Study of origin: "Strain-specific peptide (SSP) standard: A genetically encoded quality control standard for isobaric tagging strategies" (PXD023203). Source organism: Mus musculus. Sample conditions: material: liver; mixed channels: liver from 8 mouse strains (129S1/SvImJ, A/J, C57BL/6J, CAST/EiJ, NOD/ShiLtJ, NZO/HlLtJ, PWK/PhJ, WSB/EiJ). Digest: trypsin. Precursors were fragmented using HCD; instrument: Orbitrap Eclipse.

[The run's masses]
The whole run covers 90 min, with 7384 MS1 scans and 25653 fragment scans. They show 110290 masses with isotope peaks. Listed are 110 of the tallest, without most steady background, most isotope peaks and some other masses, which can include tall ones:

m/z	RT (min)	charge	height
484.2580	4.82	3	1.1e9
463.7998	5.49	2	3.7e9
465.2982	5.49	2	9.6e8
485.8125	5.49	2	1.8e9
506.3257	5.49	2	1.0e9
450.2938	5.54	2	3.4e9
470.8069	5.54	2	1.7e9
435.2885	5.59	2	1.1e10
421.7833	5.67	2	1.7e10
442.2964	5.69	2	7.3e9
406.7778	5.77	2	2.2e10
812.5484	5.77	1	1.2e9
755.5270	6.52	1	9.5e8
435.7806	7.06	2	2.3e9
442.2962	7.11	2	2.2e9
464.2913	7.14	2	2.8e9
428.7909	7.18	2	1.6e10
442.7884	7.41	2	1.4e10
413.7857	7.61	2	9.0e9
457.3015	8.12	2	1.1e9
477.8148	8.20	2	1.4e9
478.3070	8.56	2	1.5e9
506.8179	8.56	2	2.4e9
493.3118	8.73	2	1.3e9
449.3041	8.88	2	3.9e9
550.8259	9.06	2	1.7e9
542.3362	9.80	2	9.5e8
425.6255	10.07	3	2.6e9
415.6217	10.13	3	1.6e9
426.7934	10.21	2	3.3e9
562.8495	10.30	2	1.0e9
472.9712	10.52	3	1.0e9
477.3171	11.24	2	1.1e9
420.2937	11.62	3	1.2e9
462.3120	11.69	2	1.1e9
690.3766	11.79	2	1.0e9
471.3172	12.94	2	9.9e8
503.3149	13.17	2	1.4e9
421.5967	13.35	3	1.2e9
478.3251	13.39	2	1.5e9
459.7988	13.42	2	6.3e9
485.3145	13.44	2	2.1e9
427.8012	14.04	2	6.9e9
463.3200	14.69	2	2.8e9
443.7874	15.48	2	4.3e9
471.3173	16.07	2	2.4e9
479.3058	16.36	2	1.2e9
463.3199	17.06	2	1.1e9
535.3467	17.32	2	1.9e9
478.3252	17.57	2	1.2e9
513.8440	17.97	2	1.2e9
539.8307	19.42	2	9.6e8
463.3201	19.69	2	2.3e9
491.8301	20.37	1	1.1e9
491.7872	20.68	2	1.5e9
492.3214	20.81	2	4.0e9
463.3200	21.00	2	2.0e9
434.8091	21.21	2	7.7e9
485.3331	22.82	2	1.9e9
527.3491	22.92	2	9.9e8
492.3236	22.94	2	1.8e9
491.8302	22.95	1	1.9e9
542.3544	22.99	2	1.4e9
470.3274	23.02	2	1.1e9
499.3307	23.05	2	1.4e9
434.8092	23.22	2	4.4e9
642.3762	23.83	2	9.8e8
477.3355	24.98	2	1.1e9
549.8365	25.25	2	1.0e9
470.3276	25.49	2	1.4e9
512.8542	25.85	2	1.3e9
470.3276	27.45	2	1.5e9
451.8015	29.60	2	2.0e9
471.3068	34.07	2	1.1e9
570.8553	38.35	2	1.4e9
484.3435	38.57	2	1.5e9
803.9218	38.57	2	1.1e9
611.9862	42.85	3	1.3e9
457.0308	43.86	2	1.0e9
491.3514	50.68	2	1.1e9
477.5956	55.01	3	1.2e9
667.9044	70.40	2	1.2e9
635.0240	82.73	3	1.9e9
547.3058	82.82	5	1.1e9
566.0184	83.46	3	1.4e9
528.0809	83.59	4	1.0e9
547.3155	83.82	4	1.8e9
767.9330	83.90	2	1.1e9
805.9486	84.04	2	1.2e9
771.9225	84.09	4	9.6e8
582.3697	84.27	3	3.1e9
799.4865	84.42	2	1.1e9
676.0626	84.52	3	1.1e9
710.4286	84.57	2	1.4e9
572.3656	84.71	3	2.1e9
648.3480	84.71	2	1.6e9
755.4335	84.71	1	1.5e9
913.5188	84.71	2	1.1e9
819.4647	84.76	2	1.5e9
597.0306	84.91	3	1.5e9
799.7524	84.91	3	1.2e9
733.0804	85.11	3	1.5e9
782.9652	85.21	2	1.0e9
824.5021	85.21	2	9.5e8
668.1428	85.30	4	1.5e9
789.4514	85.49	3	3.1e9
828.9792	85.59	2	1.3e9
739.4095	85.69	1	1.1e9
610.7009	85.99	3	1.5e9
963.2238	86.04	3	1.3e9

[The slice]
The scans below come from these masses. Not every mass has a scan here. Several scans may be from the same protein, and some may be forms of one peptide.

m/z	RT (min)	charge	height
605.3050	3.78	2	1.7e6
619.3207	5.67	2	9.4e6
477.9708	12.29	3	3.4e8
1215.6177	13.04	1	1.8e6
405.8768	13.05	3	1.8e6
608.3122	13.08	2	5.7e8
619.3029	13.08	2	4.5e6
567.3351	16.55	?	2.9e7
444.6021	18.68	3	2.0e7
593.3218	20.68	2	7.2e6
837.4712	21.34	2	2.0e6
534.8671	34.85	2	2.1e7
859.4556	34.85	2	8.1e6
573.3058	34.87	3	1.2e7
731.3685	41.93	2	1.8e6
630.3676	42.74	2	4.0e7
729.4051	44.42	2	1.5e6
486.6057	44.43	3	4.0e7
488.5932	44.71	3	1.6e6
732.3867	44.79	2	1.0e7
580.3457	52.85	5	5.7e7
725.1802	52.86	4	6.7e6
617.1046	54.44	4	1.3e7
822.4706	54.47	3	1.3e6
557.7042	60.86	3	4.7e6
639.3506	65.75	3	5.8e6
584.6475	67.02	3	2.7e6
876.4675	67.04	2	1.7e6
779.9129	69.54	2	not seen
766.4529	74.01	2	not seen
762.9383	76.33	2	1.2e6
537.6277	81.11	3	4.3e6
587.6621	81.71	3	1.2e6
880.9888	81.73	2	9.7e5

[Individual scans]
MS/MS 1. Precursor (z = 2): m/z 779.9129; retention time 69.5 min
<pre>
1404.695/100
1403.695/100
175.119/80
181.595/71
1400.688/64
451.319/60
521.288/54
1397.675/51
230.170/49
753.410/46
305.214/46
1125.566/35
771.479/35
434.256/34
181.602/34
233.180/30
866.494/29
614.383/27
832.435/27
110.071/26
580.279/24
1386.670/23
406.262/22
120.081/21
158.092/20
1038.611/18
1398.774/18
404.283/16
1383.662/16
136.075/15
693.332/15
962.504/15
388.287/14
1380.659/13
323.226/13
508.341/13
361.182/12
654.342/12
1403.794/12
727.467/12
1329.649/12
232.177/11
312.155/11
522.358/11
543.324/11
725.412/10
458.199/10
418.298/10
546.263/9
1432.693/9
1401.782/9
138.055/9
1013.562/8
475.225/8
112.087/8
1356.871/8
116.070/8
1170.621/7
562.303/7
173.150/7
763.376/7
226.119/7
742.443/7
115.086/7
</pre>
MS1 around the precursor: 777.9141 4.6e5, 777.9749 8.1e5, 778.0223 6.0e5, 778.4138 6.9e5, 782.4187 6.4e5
Marked peaks: 175.12 = y1, 361.18 = y3, 475.23 = y4, 546.26 = y5, 693.33 = y6, 962.50 = y9, 1125.57 = y10, 434.26 = b1, 654.34 = b3, 753.41 = b4, 866.49 = b5, 1013.56 = b6, 158.09 = y1-NH3, 458.20 = y4-NH3, 406.26 = a1, 725.41 = a4, 112.09 = imm. R-NH3, 120.08 = imm. F, 136.08 = imm. Y, 305.21 = whole tag
Rank 1: (+304.21)-EYGVIFANGER, probability 0.99
Source protein: Cytochrome P450 2B10 (Cyp2b10, P12791)

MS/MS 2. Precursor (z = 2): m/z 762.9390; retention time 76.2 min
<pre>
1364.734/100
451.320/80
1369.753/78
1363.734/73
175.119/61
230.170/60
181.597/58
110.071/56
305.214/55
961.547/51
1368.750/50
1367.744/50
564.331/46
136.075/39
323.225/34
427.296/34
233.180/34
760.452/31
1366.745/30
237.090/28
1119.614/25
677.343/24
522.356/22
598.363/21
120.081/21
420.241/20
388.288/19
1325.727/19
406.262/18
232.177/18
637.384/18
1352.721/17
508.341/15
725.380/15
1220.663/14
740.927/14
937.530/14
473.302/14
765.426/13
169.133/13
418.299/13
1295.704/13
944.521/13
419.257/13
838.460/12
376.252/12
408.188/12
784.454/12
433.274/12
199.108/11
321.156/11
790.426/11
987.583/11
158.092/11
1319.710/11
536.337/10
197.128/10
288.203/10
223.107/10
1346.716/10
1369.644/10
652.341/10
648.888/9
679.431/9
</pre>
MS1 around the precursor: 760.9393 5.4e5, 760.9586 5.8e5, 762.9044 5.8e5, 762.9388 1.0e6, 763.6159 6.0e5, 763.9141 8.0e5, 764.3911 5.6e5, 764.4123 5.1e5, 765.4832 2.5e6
Marked peaks: 175.12 = y1, 652.34 = y6, 765.43 = y7, 961.55 = y9, 1119.61 = y11, 406.26 = b1, 564.33 = b3, 760.45 = b5, 987.58 = b8, 158.09 = y1-NH3, 321.16 = y2-NH3, 408.19 = y3-NH3, 944.52 = y9-NH3, 536.34 = a3, 136.08 = imm. Y, 305.21 = whole tag
Rank 1: (+304.21)-TGTPVLGGLSYR, probability 0.99
Source protein: Arginase-1 (Arg1, Q61176)

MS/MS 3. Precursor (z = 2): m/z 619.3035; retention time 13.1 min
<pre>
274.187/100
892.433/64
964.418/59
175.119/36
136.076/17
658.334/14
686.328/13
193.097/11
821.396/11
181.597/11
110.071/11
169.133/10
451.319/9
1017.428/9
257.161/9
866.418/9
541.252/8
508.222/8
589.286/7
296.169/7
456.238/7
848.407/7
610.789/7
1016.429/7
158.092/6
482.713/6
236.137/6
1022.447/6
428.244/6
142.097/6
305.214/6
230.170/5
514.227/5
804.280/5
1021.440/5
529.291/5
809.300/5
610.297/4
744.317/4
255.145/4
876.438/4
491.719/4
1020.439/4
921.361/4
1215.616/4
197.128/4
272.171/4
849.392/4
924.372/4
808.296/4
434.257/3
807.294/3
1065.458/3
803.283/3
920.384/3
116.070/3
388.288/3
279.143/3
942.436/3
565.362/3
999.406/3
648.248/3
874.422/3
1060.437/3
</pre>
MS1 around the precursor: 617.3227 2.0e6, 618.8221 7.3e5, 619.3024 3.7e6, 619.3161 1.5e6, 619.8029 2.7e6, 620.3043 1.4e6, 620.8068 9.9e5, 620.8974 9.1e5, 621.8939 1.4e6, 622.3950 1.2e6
Marked peaks: 175.12 = y1, 274.19 = y2, 456.24 = b1, 686.33 = b3, 849.39 = b4, 964.42 = b5, 158.09 = y1-NH3, 257.16 = y2-NH3, 428.24 = a1, 529.29 = a2, 658.33 = a3, 821.40 = a4, 610.30 = parent-H2O 2+, 610.79 = parent-NH3 2+, 136.08 = imm. Y, 305.21 = whole tag
Rank 1: (+304.21)-ETEYDVR with a sodium ion in place of a proton (+21.982 Da); the site is not settled, probability 0.90
Source protein: Arginase-1 (Arg1, Q61176)

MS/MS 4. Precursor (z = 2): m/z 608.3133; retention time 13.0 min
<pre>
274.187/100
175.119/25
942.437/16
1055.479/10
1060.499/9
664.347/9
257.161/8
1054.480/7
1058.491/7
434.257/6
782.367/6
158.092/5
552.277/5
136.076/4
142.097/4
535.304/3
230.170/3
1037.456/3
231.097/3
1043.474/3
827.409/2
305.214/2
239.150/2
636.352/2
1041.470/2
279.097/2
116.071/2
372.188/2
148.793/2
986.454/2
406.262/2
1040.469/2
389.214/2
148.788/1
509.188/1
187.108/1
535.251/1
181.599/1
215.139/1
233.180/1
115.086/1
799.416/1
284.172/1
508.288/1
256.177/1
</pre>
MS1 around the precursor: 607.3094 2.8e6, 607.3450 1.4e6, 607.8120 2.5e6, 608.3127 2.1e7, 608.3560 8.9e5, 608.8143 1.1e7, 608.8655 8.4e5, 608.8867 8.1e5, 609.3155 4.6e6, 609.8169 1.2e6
Against scan 3, this peptide measures about 21.98 Da lighter. Shared peaks include that scan's y1 and y2. Moved by the same mass: that scan's b1 to 434.26, b3 to 664.35, b4 to 827.41, b5 to 942.44.
Marked peaks: 175.12 = y1, 274.19 = y2, 389.21 = y3, 552.28 = y4, 782.37 = y6, 434.26 = b1, 535.30 = b2, 664.35 = b3, 827.41 = b4, 942.44 = b5, 158.09 = y1-NH3, 256.18 = y2-H2O, 257.16 = y2-NH3, 372.19 = y3-NH3, 535.25 = y4-NH3, 406.26 = a1, 636.35 = a3, 799.42 = a4, 231.10 = int TE, 279.10 = int YD, 509.19 = int TEYD, 136.08 = imm. Y, 305.21 = whole tag
Rank 1: (+304.21)-ETEYDVR, probability 0.99
Source protein: Arginase-1 (Arg1, Q61176)

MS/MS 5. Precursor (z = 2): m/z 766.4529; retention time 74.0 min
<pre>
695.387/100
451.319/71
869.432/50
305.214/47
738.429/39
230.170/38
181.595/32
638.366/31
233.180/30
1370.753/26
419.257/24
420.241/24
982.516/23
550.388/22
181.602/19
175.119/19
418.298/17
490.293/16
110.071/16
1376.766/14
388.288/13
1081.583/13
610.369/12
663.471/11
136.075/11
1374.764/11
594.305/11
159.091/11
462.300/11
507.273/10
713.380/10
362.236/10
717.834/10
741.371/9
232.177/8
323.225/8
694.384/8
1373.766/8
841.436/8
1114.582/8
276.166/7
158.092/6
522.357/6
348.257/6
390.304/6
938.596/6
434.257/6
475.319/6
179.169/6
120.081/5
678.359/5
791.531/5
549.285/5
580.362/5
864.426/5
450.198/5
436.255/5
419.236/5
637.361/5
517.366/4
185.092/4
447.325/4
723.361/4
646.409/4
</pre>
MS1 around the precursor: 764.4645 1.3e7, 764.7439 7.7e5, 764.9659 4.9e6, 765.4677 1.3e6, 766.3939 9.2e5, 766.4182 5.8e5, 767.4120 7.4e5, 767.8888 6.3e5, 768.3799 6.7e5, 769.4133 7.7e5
Marked peaks: 451.32 = y1, 550.39 = y2, 663.47 = y3, 791.53 = y4, 938.60 = y5, 420.24 = b1, 507.27 = b2, 594.31 = b3, 741.37 = b4, 869.43 = b5, 982.52 = b6, 1081.58 = b7, 723.36 = b4-H2O, 713.38 = a4, 841.44 = a5, 450.20 = int SSFQ, 120.08 = imm. F, 305.21 = whole tag
Rank 1: (+304.21)-DSSFQIVK(+304.21), probability 0.99
Source protein: Arginase-1 (Arg1, Q61176)

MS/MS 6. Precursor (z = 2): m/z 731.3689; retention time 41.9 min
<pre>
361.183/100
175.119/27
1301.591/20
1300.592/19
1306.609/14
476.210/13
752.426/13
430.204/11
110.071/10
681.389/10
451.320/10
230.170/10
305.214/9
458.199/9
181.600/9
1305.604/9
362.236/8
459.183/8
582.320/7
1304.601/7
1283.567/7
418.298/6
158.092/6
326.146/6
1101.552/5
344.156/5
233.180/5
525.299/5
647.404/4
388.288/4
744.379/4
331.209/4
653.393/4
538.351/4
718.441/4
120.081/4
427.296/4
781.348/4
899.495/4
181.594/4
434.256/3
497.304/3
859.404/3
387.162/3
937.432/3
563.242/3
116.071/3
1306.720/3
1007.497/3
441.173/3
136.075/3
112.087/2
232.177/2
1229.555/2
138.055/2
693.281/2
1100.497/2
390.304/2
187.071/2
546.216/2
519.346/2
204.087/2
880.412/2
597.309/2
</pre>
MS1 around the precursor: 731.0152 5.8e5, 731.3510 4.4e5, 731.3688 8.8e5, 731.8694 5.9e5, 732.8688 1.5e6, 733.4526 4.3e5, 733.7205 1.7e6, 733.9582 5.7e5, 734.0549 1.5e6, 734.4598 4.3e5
Marked peaks: 175.12 = y1, 361.18 = y3, 476.21 = y4, 563.24 = y5, 781.35 = y7, 880.41 = y8, 937.43 = y9, 1100.50 = y10, 362.24 = b1, 525.30 = b2, 582.32 = b3, 681.39 = b4, 752.43 = b5, 899.50 = b6, 1101.55 = b8, 158.09 = y1-NH3, 344.16 = y3-NH3, 458.20 = y4-H2O, 459.18 = y4-NH3, 546.22 = y5-NH3, 693.28 = y6-NH3, 497.30 = a2, 653.39 = a4, 187.07 = int GE, 112.09 = imm. R-NH3, 120.08 = imm. F, 136.08 = imm. Y, 305.21 = whole tag
Rank 1: (+304.21)-GYGVAFSS(+27.99)GER, probability 0.90
Source protein: a variant or close relative of Cytochrome P450 2A5 (Cyp2a5, P20852)

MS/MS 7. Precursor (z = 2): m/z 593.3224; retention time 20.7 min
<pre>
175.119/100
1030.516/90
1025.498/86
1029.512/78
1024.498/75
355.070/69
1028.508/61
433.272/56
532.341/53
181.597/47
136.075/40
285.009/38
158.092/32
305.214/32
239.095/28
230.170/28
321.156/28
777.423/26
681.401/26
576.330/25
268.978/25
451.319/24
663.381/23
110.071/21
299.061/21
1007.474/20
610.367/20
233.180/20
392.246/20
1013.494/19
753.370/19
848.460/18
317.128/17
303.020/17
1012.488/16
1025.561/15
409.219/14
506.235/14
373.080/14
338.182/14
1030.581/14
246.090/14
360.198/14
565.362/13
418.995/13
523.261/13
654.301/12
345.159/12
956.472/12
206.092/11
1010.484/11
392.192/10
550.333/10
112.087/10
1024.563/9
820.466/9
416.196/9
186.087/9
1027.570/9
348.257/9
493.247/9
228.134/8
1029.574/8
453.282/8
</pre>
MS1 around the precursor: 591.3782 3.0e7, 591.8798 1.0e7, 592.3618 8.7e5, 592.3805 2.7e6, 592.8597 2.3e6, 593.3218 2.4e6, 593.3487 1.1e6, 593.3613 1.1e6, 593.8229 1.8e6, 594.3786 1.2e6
Marked peaks: 175.12 = y1, 338.18 = y2, 409.22 = y3, 523.26 = y4, 654.30 = y5, 753.37 = y6, 433.27 = b1, 532.34 = b2, 663.38 = b3, 777.42 = b4, 848.46 = b5, 158.09 = y1-NH3, 321.16 = y2-NH3, 392.19 = y3-NH3, 506.24 = y4-NH3, 820.47 = a5, 317.13 = int MNA, 345.16 = int VMN, 416.20 = int VMNA, 112.09 = imm. R-NH3, 136.08 = imm. Y, 305.21 = whole tag
Rank 1: (+304.21)-QVMNAYR, probability 0.99
Source protein: BOS complex subunit NCLN (Ncln, Q8VCM8)

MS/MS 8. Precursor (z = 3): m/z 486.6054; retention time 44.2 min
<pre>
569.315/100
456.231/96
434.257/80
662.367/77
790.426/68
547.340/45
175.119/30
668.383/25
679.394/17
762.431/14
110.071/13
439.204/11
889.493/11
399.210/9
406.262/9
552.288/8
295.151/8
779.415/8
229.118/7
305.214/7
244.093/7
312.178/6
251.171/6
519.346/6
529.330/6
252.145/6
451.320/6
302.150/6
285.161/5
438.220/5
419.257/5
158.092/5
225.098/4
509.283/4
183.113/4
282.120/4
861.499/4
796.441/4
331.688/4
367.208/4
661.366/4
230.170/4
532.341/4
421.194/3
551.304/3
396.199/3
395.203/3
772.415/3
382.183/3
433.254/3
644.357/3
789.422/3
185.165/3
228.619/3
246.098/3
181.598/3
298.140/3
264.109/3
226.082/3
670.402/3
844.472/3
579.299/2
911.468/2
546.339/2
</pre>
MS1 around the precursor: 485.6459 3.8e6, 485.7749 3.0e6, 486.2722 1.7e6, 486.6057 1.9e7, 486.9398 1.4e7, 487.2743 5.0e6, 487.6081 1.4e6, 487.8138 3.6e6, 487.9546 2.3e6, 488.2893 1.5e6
Marked peaks: 175.12 = y1, 312.18 = y2, 399.21 = y3, 456.23 = y4, 228.62 = y4 2+, 569.32 = y5, 285.16 = y5 2+, 668.38 = y6, 796.44 = y7, 911.47 = y8, 434.26 = b1, 547.34 = b2, 662.37 = b3, 790.43 = b4, 889.49 = b5, 158.09 = y1-NH3, 295.15 = y2-NH3, 382.18 = y3-NH3, 438.22 = y4-H2O, 439.20 = y4-NH3, 551.30 = y5-H2O, 552.29 = y5-NH3, 779.42 = y7-NH3, 529.33 = b2-H2O, 644.36 = b3-H2O, 772.42 = b4-H2O, 406.26 = a1, 519.35 = a2, 762.43 = a4, 861.50 = a5, 225.10 = int SH, 229.12 = int ID, 244.09 = int DQ, 264.11 = int GSH-H2O, 282.12 = int GSH, 395.20 = int IGSH, 110.07 = imm. H, 305.21 = whole tag
Rank 1: (+304.21)-EIDQVIGSHR, probability 0.99
Source protein: Cytochrome P450 2B10 (Cyp2b10, P12791) (or a close relative)

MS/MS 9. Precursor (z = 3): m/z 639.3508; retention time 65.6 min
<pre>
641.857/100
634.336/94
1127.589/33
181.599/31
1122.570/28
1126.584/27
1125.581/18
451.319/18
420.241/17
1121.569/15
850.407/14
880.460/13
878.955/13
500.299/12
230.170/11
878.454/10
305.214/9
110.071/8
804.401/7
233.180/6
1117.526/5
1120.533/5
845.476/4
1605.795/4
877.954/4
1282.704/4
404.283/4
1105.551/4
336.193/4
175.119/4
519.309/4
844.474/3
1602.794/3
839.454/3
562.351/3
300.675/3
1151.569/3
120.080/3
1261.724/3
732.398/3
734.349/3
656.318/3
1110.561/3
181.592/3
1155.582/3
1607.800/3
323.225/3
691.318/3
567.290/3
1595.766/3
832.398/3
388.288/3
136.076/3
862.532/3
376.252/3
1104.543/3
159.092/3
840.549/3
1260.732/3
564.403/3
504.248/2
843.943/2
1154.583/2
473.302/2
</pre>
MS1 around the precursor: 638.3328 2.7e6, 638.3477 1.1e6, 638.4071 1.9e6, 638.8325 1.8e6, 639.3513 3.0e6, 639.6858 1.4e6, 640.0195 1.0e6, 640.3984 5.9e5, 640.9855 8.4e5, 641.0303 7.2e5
Marked peaks: 451.32 = y1, 564.40 = y2, 840.55 = y4, 1282.70 = y8, 641.86 = y8 2+, 420.24 = b1, 519.31 = b2, 634.34 = b3, 110.07 = imm. H, 136.08 = imm. Y, 305.21 = whole tag
Rank 1: (+304.21)-DVDPGEHYIIK(+304.21) and a sodium ion in place of a proton (+21.982 Da), position not fixed by the fragments, probability 0.90
Source protein: Arginase-1 (Arg1, Q61176)

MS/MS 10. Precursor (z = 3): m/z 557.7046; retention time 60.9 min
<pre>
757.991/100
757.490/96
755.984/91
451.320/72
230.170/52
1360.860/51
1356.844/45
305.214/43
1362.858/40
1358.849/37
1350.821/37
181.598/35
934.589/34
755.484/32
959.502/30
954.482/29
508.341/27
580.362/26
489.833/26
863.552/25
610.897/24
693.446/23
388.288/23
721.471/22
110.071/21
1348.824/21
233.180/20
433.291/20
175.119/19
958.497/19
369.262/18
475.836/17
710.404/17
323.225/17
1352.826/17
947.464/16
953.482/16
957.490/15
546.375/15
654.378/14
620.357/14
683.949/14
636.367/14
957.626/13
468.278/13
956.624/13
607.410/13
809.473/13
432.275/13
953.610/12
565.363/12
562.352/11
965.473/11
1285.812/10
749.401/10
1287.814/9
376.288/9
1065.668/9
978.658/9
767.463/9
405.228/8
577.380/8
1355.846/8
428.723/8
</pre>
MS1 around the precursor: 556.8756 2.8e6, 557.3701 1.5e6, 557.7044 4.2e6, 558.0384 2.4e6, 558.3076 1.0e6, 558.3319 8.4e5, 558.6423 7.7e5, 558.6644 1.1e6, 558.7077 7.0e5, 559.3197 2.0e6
Marked peaks: 451.32 = y1, 580.36 = y2, 693.45 = y3, 863.55 = y5, 432.28 = y5 2+, 934.59 = y6, 369.26 = b1 2+, 433.29 = b3 2+, 978.66 = b4, 489.83 = b4 2+, 546.38 = b5 2+, 610.90 = b6 2+, 562.35 = y2-H2O, 305.21 = whole tag
Rank 1: (+304.21)-K(+304.21)AGLLEK(+304.21), probability 0.99
Source protein: Arginase-1 (Arg1, Q61176)

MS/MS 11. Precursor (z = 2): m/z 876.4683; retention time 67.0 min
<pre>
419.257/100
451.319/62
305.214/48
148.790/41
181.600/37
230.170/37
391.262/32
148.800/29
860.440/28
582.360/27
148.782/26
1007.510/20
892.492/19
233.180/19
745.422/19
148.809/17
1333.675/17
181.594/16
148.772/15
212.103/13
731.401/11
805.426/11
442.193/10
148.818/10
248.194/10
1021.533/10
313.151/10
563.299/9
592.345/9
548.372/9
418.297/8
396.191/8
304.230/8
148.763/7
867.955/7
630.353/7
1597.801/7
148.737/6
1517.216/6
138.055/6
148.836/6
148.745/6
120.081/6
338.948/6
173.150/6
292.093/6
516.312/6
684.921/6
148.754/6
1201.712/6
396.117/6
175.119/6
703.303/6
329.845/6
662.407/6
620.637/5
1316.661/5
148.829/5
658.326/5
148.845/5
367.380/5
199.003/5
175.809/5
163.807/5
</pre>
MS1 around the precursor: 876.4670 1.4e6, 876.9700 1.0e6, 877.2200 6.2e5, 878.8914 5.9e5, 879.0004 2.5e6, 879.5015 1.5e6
Marked peaks: 451.32 = y1, 582.36 = y2, 745.42 = y3, 892.49 = y4, 1021.53 = y5, 1333.68 = y8, 419.26 = b1, 516.31 = b2, 630.35 = b3, 731.40 = b4, 860.44 = b5, 1007.51 = b6, 1316.66 = y8-NH3, 391.26 = a1, 867.96 = parent-NH3 2+, 212.10 = int PN, 313.15 = int PNT, 442.19 = int PNTE, 120.08 = imm. F, 305.21 = whole tag
Rank 1: (+304.21)-NPNTEFYMK(+304.21), probability 0.99
Source protein: Cytochrome P450 2A5 (Cyp2a5, P20852) (or a close relative)

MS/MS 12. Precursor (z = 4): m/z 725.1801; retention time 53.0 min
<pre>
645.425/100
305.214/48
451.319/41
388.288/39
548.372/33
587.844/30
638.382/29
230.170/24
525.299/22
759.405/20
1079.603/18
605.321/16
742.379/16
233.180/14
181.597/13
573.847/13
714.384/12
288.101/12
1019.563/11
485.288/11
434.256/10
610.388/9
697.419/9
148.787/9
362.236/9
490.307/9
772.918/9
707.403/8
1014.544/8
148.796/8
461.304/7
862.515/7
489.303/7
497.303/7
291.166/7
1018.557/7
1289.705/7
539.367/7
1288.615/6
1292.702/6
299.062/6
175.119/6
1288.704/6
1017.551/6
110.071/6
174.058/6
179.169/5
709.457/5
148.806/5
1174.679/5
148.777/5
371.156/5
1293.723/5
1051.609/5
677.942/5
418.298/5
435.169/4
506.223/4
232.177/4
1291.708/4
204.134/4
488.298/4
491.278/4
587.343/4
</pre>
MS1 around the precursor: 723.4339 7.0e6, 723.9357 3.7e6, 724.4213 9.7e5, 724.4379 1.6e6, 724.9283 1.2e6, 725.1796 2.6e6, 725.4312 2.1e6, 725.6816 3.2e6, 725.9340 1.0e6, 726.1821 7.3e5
Marked peaks: 451.32 = y1, 548.37 = y2, 645.43 = y3, 539.37 = y4 2+, 490.31 = y7 3+, 862.52 = y10 2+, 434.26 = b1, 491.28 = b2, 605.32 = b3, 742.38 = b4, 1174.68 = b5, 587.84 = b5 2+, 772.92 = b9 2+, 714.38 = a4, 371.16 = int PGTD, 709.46 = int YLK(+304.21), 110.07 = imm. H, 305.21 = whole tag
Rank 1: (+304.21)-EGNHK(+304.21)PGTDYLK(+304.21)PPK(+304.21), probability 0.99
Source protein: Arginase-1 (Arg1, Q61176)

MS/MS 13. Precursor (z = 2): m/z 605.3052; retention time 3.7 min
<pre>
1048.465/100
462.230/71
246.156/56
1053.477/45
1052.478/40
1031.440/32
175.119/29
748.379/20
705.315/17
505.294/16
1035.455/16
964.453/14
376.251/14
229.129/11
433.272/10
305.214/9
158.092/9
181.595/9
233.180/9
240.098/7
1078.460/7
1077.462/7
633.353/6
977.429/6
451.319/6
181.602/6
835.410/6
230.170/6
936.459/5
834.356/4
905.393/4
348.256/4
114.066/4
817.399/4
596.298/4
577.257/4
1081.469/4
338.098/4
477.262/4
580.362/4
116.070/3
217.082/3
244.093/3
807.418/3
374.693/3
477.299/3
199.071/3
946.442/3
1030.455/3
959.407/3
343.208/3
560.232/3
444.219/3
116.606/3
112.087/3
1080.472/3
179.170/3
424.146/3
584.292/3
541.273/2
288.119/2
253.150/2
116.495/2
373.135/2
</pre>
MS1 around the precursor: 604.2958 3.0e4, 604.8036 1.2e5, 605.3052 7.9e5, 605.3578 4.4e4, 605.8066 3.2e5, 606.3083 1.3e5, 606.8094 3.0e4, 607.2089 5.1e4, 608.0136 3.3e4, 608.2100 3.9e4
Marked peaks: 175.12 = y1, 246.16 = y2, 462.23 = y4, 577.26 = y5, 705.32 = y6, 834.36 = y7, 376.25 = b1, 505.29 = b2, 633.35 = b3, 748.38 = b4, 835.41 = b5, 964.45 = b6, 158.09 = y1-NH3, 229.13 = y2-NH3, 444.22 = y4-H2O, 560.23 = y5-NH3, 817.40 = b5-H2O, 946.44 = b6-H2O, 348.26 = a1, 477.30 = a2, 807.42 = a5, 936.46 = a6, 596.30 = parent-H2O 2+, 199.07 = int SE-H2O, 217.08 = int SE, 244.09 = int QD, 288.12 = int SEA, 373.14 = int EQD, 112.09 = imm. R-NH3, 305.21 = whole tag
Rank 1: (+304.21)-AEQDSEAR, probability 0.99
Source protein: a variant or close relative of Serine beta-lactamase-like protein LACTB, mitochondrial (Lactb, Q9EP89)

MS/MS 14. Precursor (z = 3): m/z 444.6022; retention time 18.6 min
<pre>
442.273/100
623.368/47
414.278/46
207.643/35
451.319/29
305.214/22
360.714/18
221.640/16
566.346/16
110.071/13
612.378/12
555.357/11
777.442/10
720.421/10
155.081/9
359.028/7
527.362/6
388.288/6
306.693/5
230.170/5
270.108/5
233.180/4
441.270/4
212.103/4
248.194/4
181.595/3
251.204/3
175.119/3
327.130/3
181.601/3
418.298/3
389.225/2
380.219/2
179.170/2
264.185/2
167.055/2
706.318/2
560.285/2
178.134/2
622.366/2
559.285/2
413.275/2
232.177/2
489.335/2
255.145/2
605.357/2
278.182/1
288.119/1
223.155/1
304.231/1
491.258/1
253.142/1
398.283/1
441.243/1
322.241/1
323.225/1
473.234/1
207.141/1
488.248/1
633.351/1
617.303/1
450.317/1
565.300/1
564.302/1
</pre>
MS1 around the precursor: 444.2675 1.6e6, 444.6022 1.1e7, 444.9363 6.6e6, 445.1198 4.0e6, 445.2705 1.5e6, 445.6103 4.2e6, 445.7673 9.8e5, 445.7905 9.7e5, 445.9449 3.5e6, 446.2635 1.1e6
Marked peaks: 451.32 = y1, 566.35 = y2, 623.37 = y3, 720.42 = y4, 360.71 = y4 2+, 777.44 = y5, 389.23 = y5 2+, 442.27 = b1, 221.64 = b1 2+, 555.36 = b2, 278.18 = b2 2+, 612.38 = b3, 306.69 = b3 2+, 441.24 = b6 2+, 605.36 = y3-H2O, 380.22 = y5-H2O 2+, 414.28 = a1, 527.36 = a2, 155.08 = int GP, 212.10 = int GPG, 270.11 = int PGD, 327.13 = int GPGD, 110.07 = imm. H, 305.21 = whole tag
Rank 1: (+304.21)-HIGPGDK(+304.21), probability 0.99
Source protein: Glycine dehydrogenase (decarboxylating), mitochondrial (Gldc, Q91W43)

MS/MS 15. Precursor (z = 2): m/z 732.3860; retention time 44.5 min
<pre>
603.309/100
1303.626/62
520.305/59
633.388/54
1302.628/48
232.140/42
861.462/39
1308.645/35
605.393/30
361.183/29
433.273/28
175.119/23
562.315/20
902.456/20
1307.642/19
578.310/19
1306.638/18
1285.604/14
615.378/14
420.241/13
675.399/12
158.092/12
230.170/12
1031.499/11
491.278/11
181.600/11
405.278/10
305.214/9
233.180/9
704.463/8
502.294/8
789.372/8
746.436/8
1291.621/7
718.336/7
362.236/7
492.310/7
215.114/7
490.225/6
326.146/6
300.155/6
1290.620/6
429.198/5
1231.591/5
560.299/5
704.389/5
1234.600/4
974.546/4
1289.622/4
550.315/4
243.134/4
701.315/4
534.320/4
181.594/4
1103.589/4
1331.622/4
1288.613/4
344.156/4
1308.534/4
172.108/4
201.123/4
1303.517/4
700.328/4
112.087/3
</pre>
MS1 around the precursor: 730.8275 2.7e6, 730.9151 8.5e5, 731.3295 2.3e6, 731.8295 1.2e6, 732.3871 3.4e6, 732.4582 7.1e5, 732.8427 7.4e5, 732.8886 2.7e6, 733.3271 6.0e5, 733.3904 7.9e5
Marked peaks: 175.12 = y1, 232.14 = y2, 361.18 = y3, 490.23 = y4, 603.31 = y5, 718.34 = y6, 789.37 = y7, 902.46 = y8, 1031.50 = y9, 433.27 = b1, 562.32 = b2, 675.40 = b3, 746.44 = b4, 861.46 = b5, 974.55 = b6, 1103.59 = b7, 158.09 = y1-NH3, 215.11 = y2-NH3, 344.16 = y3-NH3, 700.33 = y6-H2O, 701.32 = y6-NH3, 405.28 = a1, 534.32 = a2, 243.13 = int EI, 300.16 = int IAD, 429.20 = int EIAD, 112.09 = imm. R-NH3, 305.21 = whole tag
Rank 1: (+304.21)-QEIADIEEGR, probability 0.99
Source protein: Glycine dehydrogenase (decarboxylating), mitochondrial (Gldc, Q91W43)

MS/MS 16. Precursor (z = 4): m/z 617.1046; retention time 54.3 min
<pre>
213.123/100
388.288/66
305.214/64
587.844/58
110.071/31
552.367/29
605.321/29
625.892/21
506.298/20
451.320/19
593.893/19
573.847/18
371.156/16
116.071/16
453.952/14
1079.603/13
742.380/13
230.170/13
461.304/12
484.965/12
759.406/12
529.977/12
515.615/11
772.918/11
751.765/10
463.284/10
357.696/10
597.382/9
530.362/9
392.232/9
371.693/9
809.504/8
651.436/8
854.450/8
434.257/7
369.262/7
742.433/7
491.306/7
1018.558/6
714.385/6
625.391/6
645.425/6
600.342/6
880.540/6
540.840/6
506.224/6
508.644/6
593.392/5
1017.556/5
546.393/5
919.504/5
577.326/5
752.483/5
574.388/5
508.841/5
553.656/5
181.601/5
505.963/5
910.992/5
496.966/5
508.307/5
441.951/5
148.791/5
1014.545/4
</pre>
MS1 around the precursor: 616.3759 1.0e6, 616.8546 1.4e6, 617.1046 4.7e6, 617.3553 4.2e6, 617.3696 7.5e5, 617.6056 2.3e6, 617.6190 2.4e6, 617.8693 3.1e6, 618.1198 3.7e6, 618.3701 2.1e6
Against scan 12, the neutral mass is about 432.30 Da lighter. Shared peaks include scan 12's b1, b3, b4, b5 2+ and b9 2+. Shifted by that mass: scan 12's y2 to 116.07 (y1 here), y3 to 213.12 (y2 here).
Marked peaks: 116.07 = y1, 213.12 = y2, 645.43 = y3, 434.26 = b1, 605.32 = b3, 742.38 = b4, 371.69 = b4 2+, 587.84 = b5 2+, 392.23 = b5 3+, 772.92 = b9 2+, 515.62 = b9 3+, 854.45 = b10 2+, 910.99 = b11 2+, 751.77 = b12 3+, 463.28 = a2, 577.33 = a3, 714.39 = a4, 371.16 = int PGTD, 110.07 = imm. H, 305.21 = whole tag
Rank 1: (+304.21)-EGNHK(+304.21)PGTDYLK(+304.21)PP, probability 0.99
Source protein: Arginase-1 (Arg1, Q61176)

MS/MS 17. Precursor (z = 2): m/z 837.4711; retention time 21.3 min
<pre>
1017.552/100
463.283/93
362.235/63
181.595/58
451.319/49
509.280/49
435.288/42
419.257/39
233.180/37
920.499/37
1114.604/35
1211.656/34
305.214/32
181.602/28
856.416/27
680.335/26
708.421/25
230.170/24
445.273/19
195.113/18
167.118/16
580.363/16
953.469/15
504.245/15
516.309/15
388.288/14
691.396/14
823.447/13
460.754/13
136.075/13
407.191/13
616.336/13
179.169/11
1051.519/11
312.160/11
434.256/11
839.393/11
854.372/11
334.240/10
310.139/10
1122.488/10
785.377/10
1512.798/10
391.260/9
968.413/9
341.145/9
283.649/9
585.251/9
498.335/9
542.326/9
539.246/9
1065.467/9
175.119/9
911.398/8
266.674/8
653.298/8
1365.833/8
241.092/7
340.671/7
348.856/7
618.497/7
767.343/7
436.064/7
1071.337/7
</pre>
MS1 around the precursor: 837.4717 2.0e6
Marked peaks: 451.32 = y1, 580.36 = y2, 708.42 = y3, 823.45 = y4, 920.50 = y5, 460.75 = y5 2+, 1017.55 = y6, 509.28 = y6 2+, 1114.60 = y7, 1211.66 = y8, 362.24 = b1, 463.28 = b2, 691.40 = y3-NH3, 445.27 = b2-H2O, 542.33 = b3-H2O, 334.24 = a1, 435.29 = a2, 167.12 = int PP-CO, 195.11 = int PP, 310.14 = int PPD, 341.15 = int PDQ, 407.19 = int PPPD, 504.25 = int PPPPD, 305.21 = whole tag
Rank 1: (+304.21)-GTPPPPDQEK(+304.21), probability 0.99
Source protein: a variant or close relative of Serine beta-lactamase-like protein LACTB, mitochondrial (Lactb, Q9EP89)

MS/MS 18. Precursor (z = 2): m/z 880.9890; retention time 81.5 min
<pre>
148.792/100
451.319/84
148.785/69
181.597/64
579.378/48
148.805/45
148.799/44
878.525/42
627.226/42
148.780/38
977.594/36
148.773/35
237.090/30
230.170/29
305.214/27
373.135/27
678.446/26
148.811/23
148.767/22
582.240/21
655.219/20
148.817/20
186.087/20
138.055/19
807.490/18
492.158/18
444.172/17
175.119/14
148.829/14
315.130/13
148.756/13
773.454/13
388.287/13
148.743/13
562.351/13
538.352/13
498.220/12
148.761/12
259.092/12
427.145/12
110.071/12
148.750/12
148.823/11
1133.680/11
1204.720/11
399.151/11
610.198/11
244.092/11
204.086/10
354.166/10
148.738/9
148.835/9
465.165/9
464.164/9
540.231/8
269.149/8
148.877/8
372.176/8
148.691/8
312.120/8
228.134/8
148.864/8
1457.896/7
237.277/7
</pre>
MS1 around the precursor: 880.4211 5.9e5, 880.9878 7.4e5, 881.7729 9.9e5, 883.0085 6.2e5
Marked peaks: 451.32 = y1, 579.38 = y2, 678.45 = y3, 807.49 = y4, 878.53 = y5, 977.59 = y6, 1133.68 = y8, 1204.72 = y9, 186.09 = b2, 315.13 = b3, 444.17 = b4, 562.35 = y2-NH3, 427.15 = b4-NH3, 540.23 = b5-NH3, 228.13 = int AGV, 354.17 = int EEL-H2O, 372.18 = int EEL, 373.14 = int NEE, 305.21 = whole tag
Rank 1: ANEELAGVVAEVQK(+304.21), probability 0.99
Source protein: Arginase-1 (Arg1, Q61176)

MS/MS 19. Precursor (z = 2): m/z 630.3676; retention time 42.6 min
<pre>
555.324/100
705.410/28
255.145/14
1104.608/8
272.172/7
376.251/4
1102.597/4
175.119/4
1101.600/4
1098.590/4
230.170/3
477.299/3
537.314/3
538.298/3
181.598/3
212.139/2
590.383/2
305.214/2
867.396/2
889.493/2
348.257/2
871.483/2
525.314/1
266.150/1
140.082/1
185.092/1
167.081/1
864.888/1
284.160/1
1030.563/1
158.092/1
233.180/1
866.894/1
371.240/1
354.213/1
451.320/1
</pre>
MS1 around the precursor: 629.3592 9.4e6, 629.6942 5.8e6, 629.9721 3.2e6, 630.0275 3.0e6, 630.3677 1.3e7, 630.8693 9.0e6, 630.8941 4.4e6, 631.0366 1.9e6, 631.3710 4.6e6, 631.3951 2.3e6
Marked peaks: 175.12 = y1, 272.17 = y2, 371.24 = y3, 555.32 = y5, 376.25 = b1, 477.30 = b2, 590.38 = b3, 705.41 = b4, 889.49 = b6, 158.09 = y1-NH3, 255.15 = y2-NH3, 354.21 = y3-NH3, 537.31 = y5-H2O, 538.30 = y5-NH3, 871.48 = b6-H2O, 348.26 = a1, 167.08 = int PS-H2O, 185.09 = int PS, 266.15 = int PSV-H2O, 284.16 = int PSV, 305.21 = whole tag
Rank 1: (+304.21)-ATLDPSVPR, probability 0.99
Source protein: Cytochrome P450 2B10 (Cyp2b10, P12791)

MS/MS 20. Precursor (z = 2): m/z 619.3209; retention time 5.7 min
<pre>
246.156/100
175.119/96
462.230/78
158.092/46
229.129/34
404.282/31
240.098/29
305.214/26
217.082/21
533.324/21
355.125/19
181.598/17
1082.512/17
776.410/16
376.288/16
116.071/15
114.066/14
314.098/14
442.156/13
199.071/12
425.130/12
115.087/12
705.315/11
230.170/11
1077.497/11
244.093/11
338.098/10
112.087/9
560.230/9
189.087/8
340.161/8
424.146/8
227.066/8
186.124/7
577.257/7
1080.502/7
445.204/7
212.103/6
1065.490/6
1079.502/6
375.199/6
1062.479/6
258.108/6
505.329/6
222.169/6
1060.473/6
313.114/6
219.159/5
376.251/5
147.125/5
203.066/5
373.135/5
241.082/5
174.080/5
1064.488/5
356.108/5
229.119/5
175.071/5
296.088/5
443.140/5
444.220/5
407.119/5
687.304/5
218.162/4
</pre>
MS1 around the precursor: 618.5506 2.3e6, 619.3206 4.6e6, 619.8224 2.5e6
Marked peaks: 175.12 = y1, 246.16 = y2, 375.20 = y3, 462.23 = y4, 577.26 = y5, 705.32 = y6, 404.28 = b1, 533.32 = b2, 776.41 = b4, 158.09 = y1-NH3, 229.13 = y2-NH3, 444.22 = y4-H2O, 445.20 = y4-NH3, 560.23 = y5-NH3, 687.30 = y6-H2O, 376.29 = a1, 505.33 = a2, 175.07 = int DS-CO, 189.09 = int SE-CO, 199.07 = int SE-H2O, 203.07 = int DS, 217.08 = int SE, 240.10 = int EQ-H2O, 244.09 = int QD, 258.11 = int EQ, 355.13 = int EQD-H2O, 373.14 = int EQD, 112.09 = imm. R-NH3, 305.21 = whole tag
Rank 1: (+304.21)-VEQDSEAR, probability 0.99
Source protein: Serine beta-lactamase-like protein LACTB, mitochondrial (Lactb, Q9EP89)

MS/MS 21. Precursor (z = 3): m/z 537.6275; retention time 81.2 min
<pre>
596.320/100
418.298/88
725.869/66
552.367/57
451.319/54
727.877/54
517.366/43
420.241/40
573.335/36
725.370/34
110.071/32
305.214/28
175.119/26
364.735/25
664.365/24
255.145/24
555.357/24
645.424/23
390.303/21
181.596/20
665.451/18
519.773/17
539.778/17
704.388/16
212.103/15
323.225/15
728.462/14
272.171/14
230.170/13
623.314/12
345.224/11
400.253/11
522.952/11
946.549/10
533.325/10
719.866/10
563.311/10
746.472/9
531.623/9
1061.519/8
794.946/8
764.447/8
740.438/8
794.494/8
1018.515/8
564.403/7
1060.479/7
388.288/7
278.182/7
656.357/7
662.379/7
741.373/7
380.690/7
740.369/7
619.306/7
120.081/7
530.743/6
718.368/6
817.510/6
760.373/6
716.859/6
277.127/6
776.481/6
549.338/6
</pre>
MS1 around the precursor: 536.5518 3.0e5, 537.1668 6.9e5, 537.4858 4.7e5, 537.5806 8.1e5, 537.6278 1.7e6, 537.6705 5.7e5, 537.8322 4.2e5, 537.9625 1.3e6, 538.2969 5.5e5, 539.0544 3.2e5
Marked peaks: 175.12 = y1, 272.17 = y2, 573.34 = y5, 539.78 = y10 2+, 596.32 = y11 2+, 420.24 = b1, 533.33 = b2, 255.15 = y2-NH3, 1061.52 = y10-NH3, 531.62 = parent-H2O 3+, 305.21 = whole tag
Rank 1: (+304.21)-DIPGLTDTTVPR with a sodium ion in place of a proton (+21.982 Da); the site is not settled, probability 0.40
Source protein: Small ribosomal subunit protein eS6 (Rps6, P62754), if the peptide is right

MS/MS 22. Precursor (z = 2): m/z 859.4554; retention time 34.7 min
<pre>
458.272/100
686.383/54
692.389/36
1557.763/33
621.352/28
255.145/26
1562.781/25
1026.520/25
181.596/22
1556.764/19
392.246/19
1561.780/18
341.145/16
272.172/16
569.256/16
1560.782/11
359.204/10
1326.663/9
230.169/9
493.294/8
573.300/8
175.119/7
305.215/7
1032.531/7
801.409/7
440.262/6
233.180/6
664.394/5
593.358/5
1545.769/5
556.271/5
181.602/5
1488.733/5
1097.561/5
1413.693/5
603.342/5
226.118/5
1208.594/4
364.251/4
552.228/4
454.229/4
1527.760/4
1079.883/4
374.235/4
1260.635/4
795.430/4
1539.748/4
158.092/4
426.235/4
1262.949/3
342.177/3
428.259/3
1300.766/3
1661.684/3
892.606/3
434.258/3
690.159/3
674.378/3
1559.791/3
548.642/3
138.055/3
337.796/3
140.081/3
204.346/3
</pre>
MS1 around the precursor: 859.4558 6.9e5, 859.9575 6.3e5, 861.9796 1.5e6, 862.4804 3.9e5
Marked peaks: 175.12 = y1, 272.17 = y2, 359.20 = y3, 458.27 = y4, 573.30 = y5, 686.38 = y6, 801.41 = y7, 1026.52 = y9, 1097.56 = y10, 1326.66 = y12, 392.25 = b1, 493.29 = b2, 621.35 = b3, 692.39 = b4, 1032.53 = b7, 1260.64 = b9, 158.09 = y1-NH3, 255.15 = y2-NH3, 342.18 = y3-NH3, 440.26 = y4-H2O, 556.27 = y5-NH3, 1208.59 = y11-NH3, 603.34 = b3-H2O, 674.38 = b4-H2O, 364.25 = a1, 593.36 = a3, 664.39 = a4, 226.12 = int PQ, 341.15 = int PQD, 454.23 = int PQDI, 569.26 = int PQDID, 305.22 = whole tag
Rank 1: (+304.21)-STQAPQDIDVSPR, probability 0.99
Source protein: Cytochrome P450 2A5 (Cyp2a5, P20852)

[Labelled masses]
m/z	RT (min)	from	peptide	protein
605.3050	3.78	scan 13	(+304.21)-AEQDSEAR	a variant or close relative of Lactb
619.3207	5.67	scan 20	(+304.21)-VEQDSEAR	Lactb
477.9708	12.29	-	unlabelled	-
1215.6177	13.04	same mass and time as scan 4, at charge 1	(+304.21)-ETEYDVR	Arg1
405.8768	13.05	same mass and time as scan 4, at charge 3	(+304.21)-ETEYDVR	Arg1
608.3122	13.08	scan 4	(+304.21)-ETEYDVR	Arg1
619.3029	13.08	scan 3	(+304.21)-ETEYDVR plus a sodium ion in place of a proton (+21.982 Da), site not determined	Arg1
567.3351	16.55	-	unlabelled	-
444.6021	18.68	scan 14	(+304.21)-HIGPGDK(+304.21)	Gldc
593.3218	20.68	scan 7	(+304.21)-QVMNAYR	Ncln
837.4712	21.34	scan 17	(+304.21)-GTPPPPDQEK(+304.21)	a variant or close relative of Lactb
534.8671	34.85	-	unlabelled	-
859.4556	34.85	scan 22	(+304.21)-STQAPQDIDVSPR	Cyp2a5
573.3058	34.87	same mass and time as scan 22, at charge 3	(+304.21)-STQAPQDIDVSPR	Cyp2a5
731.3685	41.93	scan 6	(+304.21)-GYGVAFSS(+27.99)GER	a variant or close relative of Cyp2a5
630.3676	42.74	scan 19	(+304.21)-ATLDPSVPR	Cyp2b10
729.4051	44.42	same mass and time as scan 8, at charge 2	(+304.21)-EIDQVIGSHR	Cyp2b10 (or a close relative)
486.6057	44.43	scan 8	(+304.21)-EIDQVIGSHR	Cyp2b10 (or a close relative)
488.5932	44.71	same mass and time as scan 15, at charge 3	(+304.21)-QEIADIEEGR	Gldc
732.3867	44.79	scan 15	(+304.21)-QEIADIEEGR	Gldc
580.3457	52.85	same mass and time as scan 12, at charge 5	(+304.21)-EGNHK(+304.21)PGTDYLK(+304.21)PPK(+304.21)	Arg1
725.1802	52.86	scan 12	(+304.21)-EGNHK(+304.21)PGTDYLK(+304.21)PPK(+304.21)	Arg1
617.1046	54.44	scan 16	(+304.21)-EGNHK(+304.21)PGTDYLK(+304.21)PP	Arg1
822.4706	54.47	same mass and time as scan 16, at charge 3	(+304.21)-EGNHK(+304.21)PGTDYLK(+304.21)PP	Arg1
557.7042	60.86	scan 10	(+304.21)-K(+304.21)AGLLEK(+304.21)	Arg1
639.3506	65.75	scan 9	(+304.21)-DVDPGEHYIIK(+304.21) plus a sodium ion in place of a proton (+21.982 Da), site not determined	Arg1
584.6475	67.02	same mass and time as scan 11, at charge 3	(+304.21)-NPNTEFYMK(+304.21)	Cyp2a5 (or a close relative)
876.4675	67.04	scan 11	(+304.21)-NPNTEFYMK(+304.21)	Cyp2a5 (or a close relative)
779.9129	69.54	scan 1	(+304.21)-EYGVIFANGER	Cyp2b10
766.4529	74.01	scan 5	(+304.21)-DSSFQIVK(+304.21)	Arg1
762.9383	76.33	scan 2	(+304.21)-TGTPVLGGLSYR	Arg1
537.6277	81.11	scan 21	(+304.21)-DIPGLTDTTVPR and a sodium ion in place of a proton (+21.982 Da), position not fixed by the fragments (only a guess)	Rps6, if the peptide is right
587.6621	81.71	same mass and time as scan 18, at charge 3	ANEELAGVVAEVQK(+304.21)	Arg1
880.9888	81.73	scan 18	ANEELAGVVAEVQK(+304.21)	Arg1

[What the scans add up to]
- Scans 1, 8 and 19: 3 peptides of Cytochrome P450 2B10 (Cyp2b10, P12791). These scans cover residues 110-120, 254-262 and 327-336 of its 500 residues. 1 of the peptides could also come from a close relative.
- Scans 2, 3, 4, 5, 9, 10, 12, 16 and 18: 8 peptides of Arginase-1 (Arg1, Q61176). These scans cover residues 33-39, 42-48, 61-68, 76-89, 181-191, 244-255 and 309-323 of its 323 residues.
- Scans 6, 11 and 22: 3 peptides of Cytochrome P450 2A5 (Cyp2a5, P20852) or of its close relatives.
- Scans 13, 17 and 20: 3 peptides of Serine beta-lactamase-like protein LACTB, mitochondrial (Lactb, Q9EP89) or of its close relatives.
- Scans 14 and 15: 2 peptides of Glycine dehydrogenase (decarboxylating), mitochondrial (Gldc, Q91W43). These scans cover residues 72-78 and 933-942 of its 1025 residues.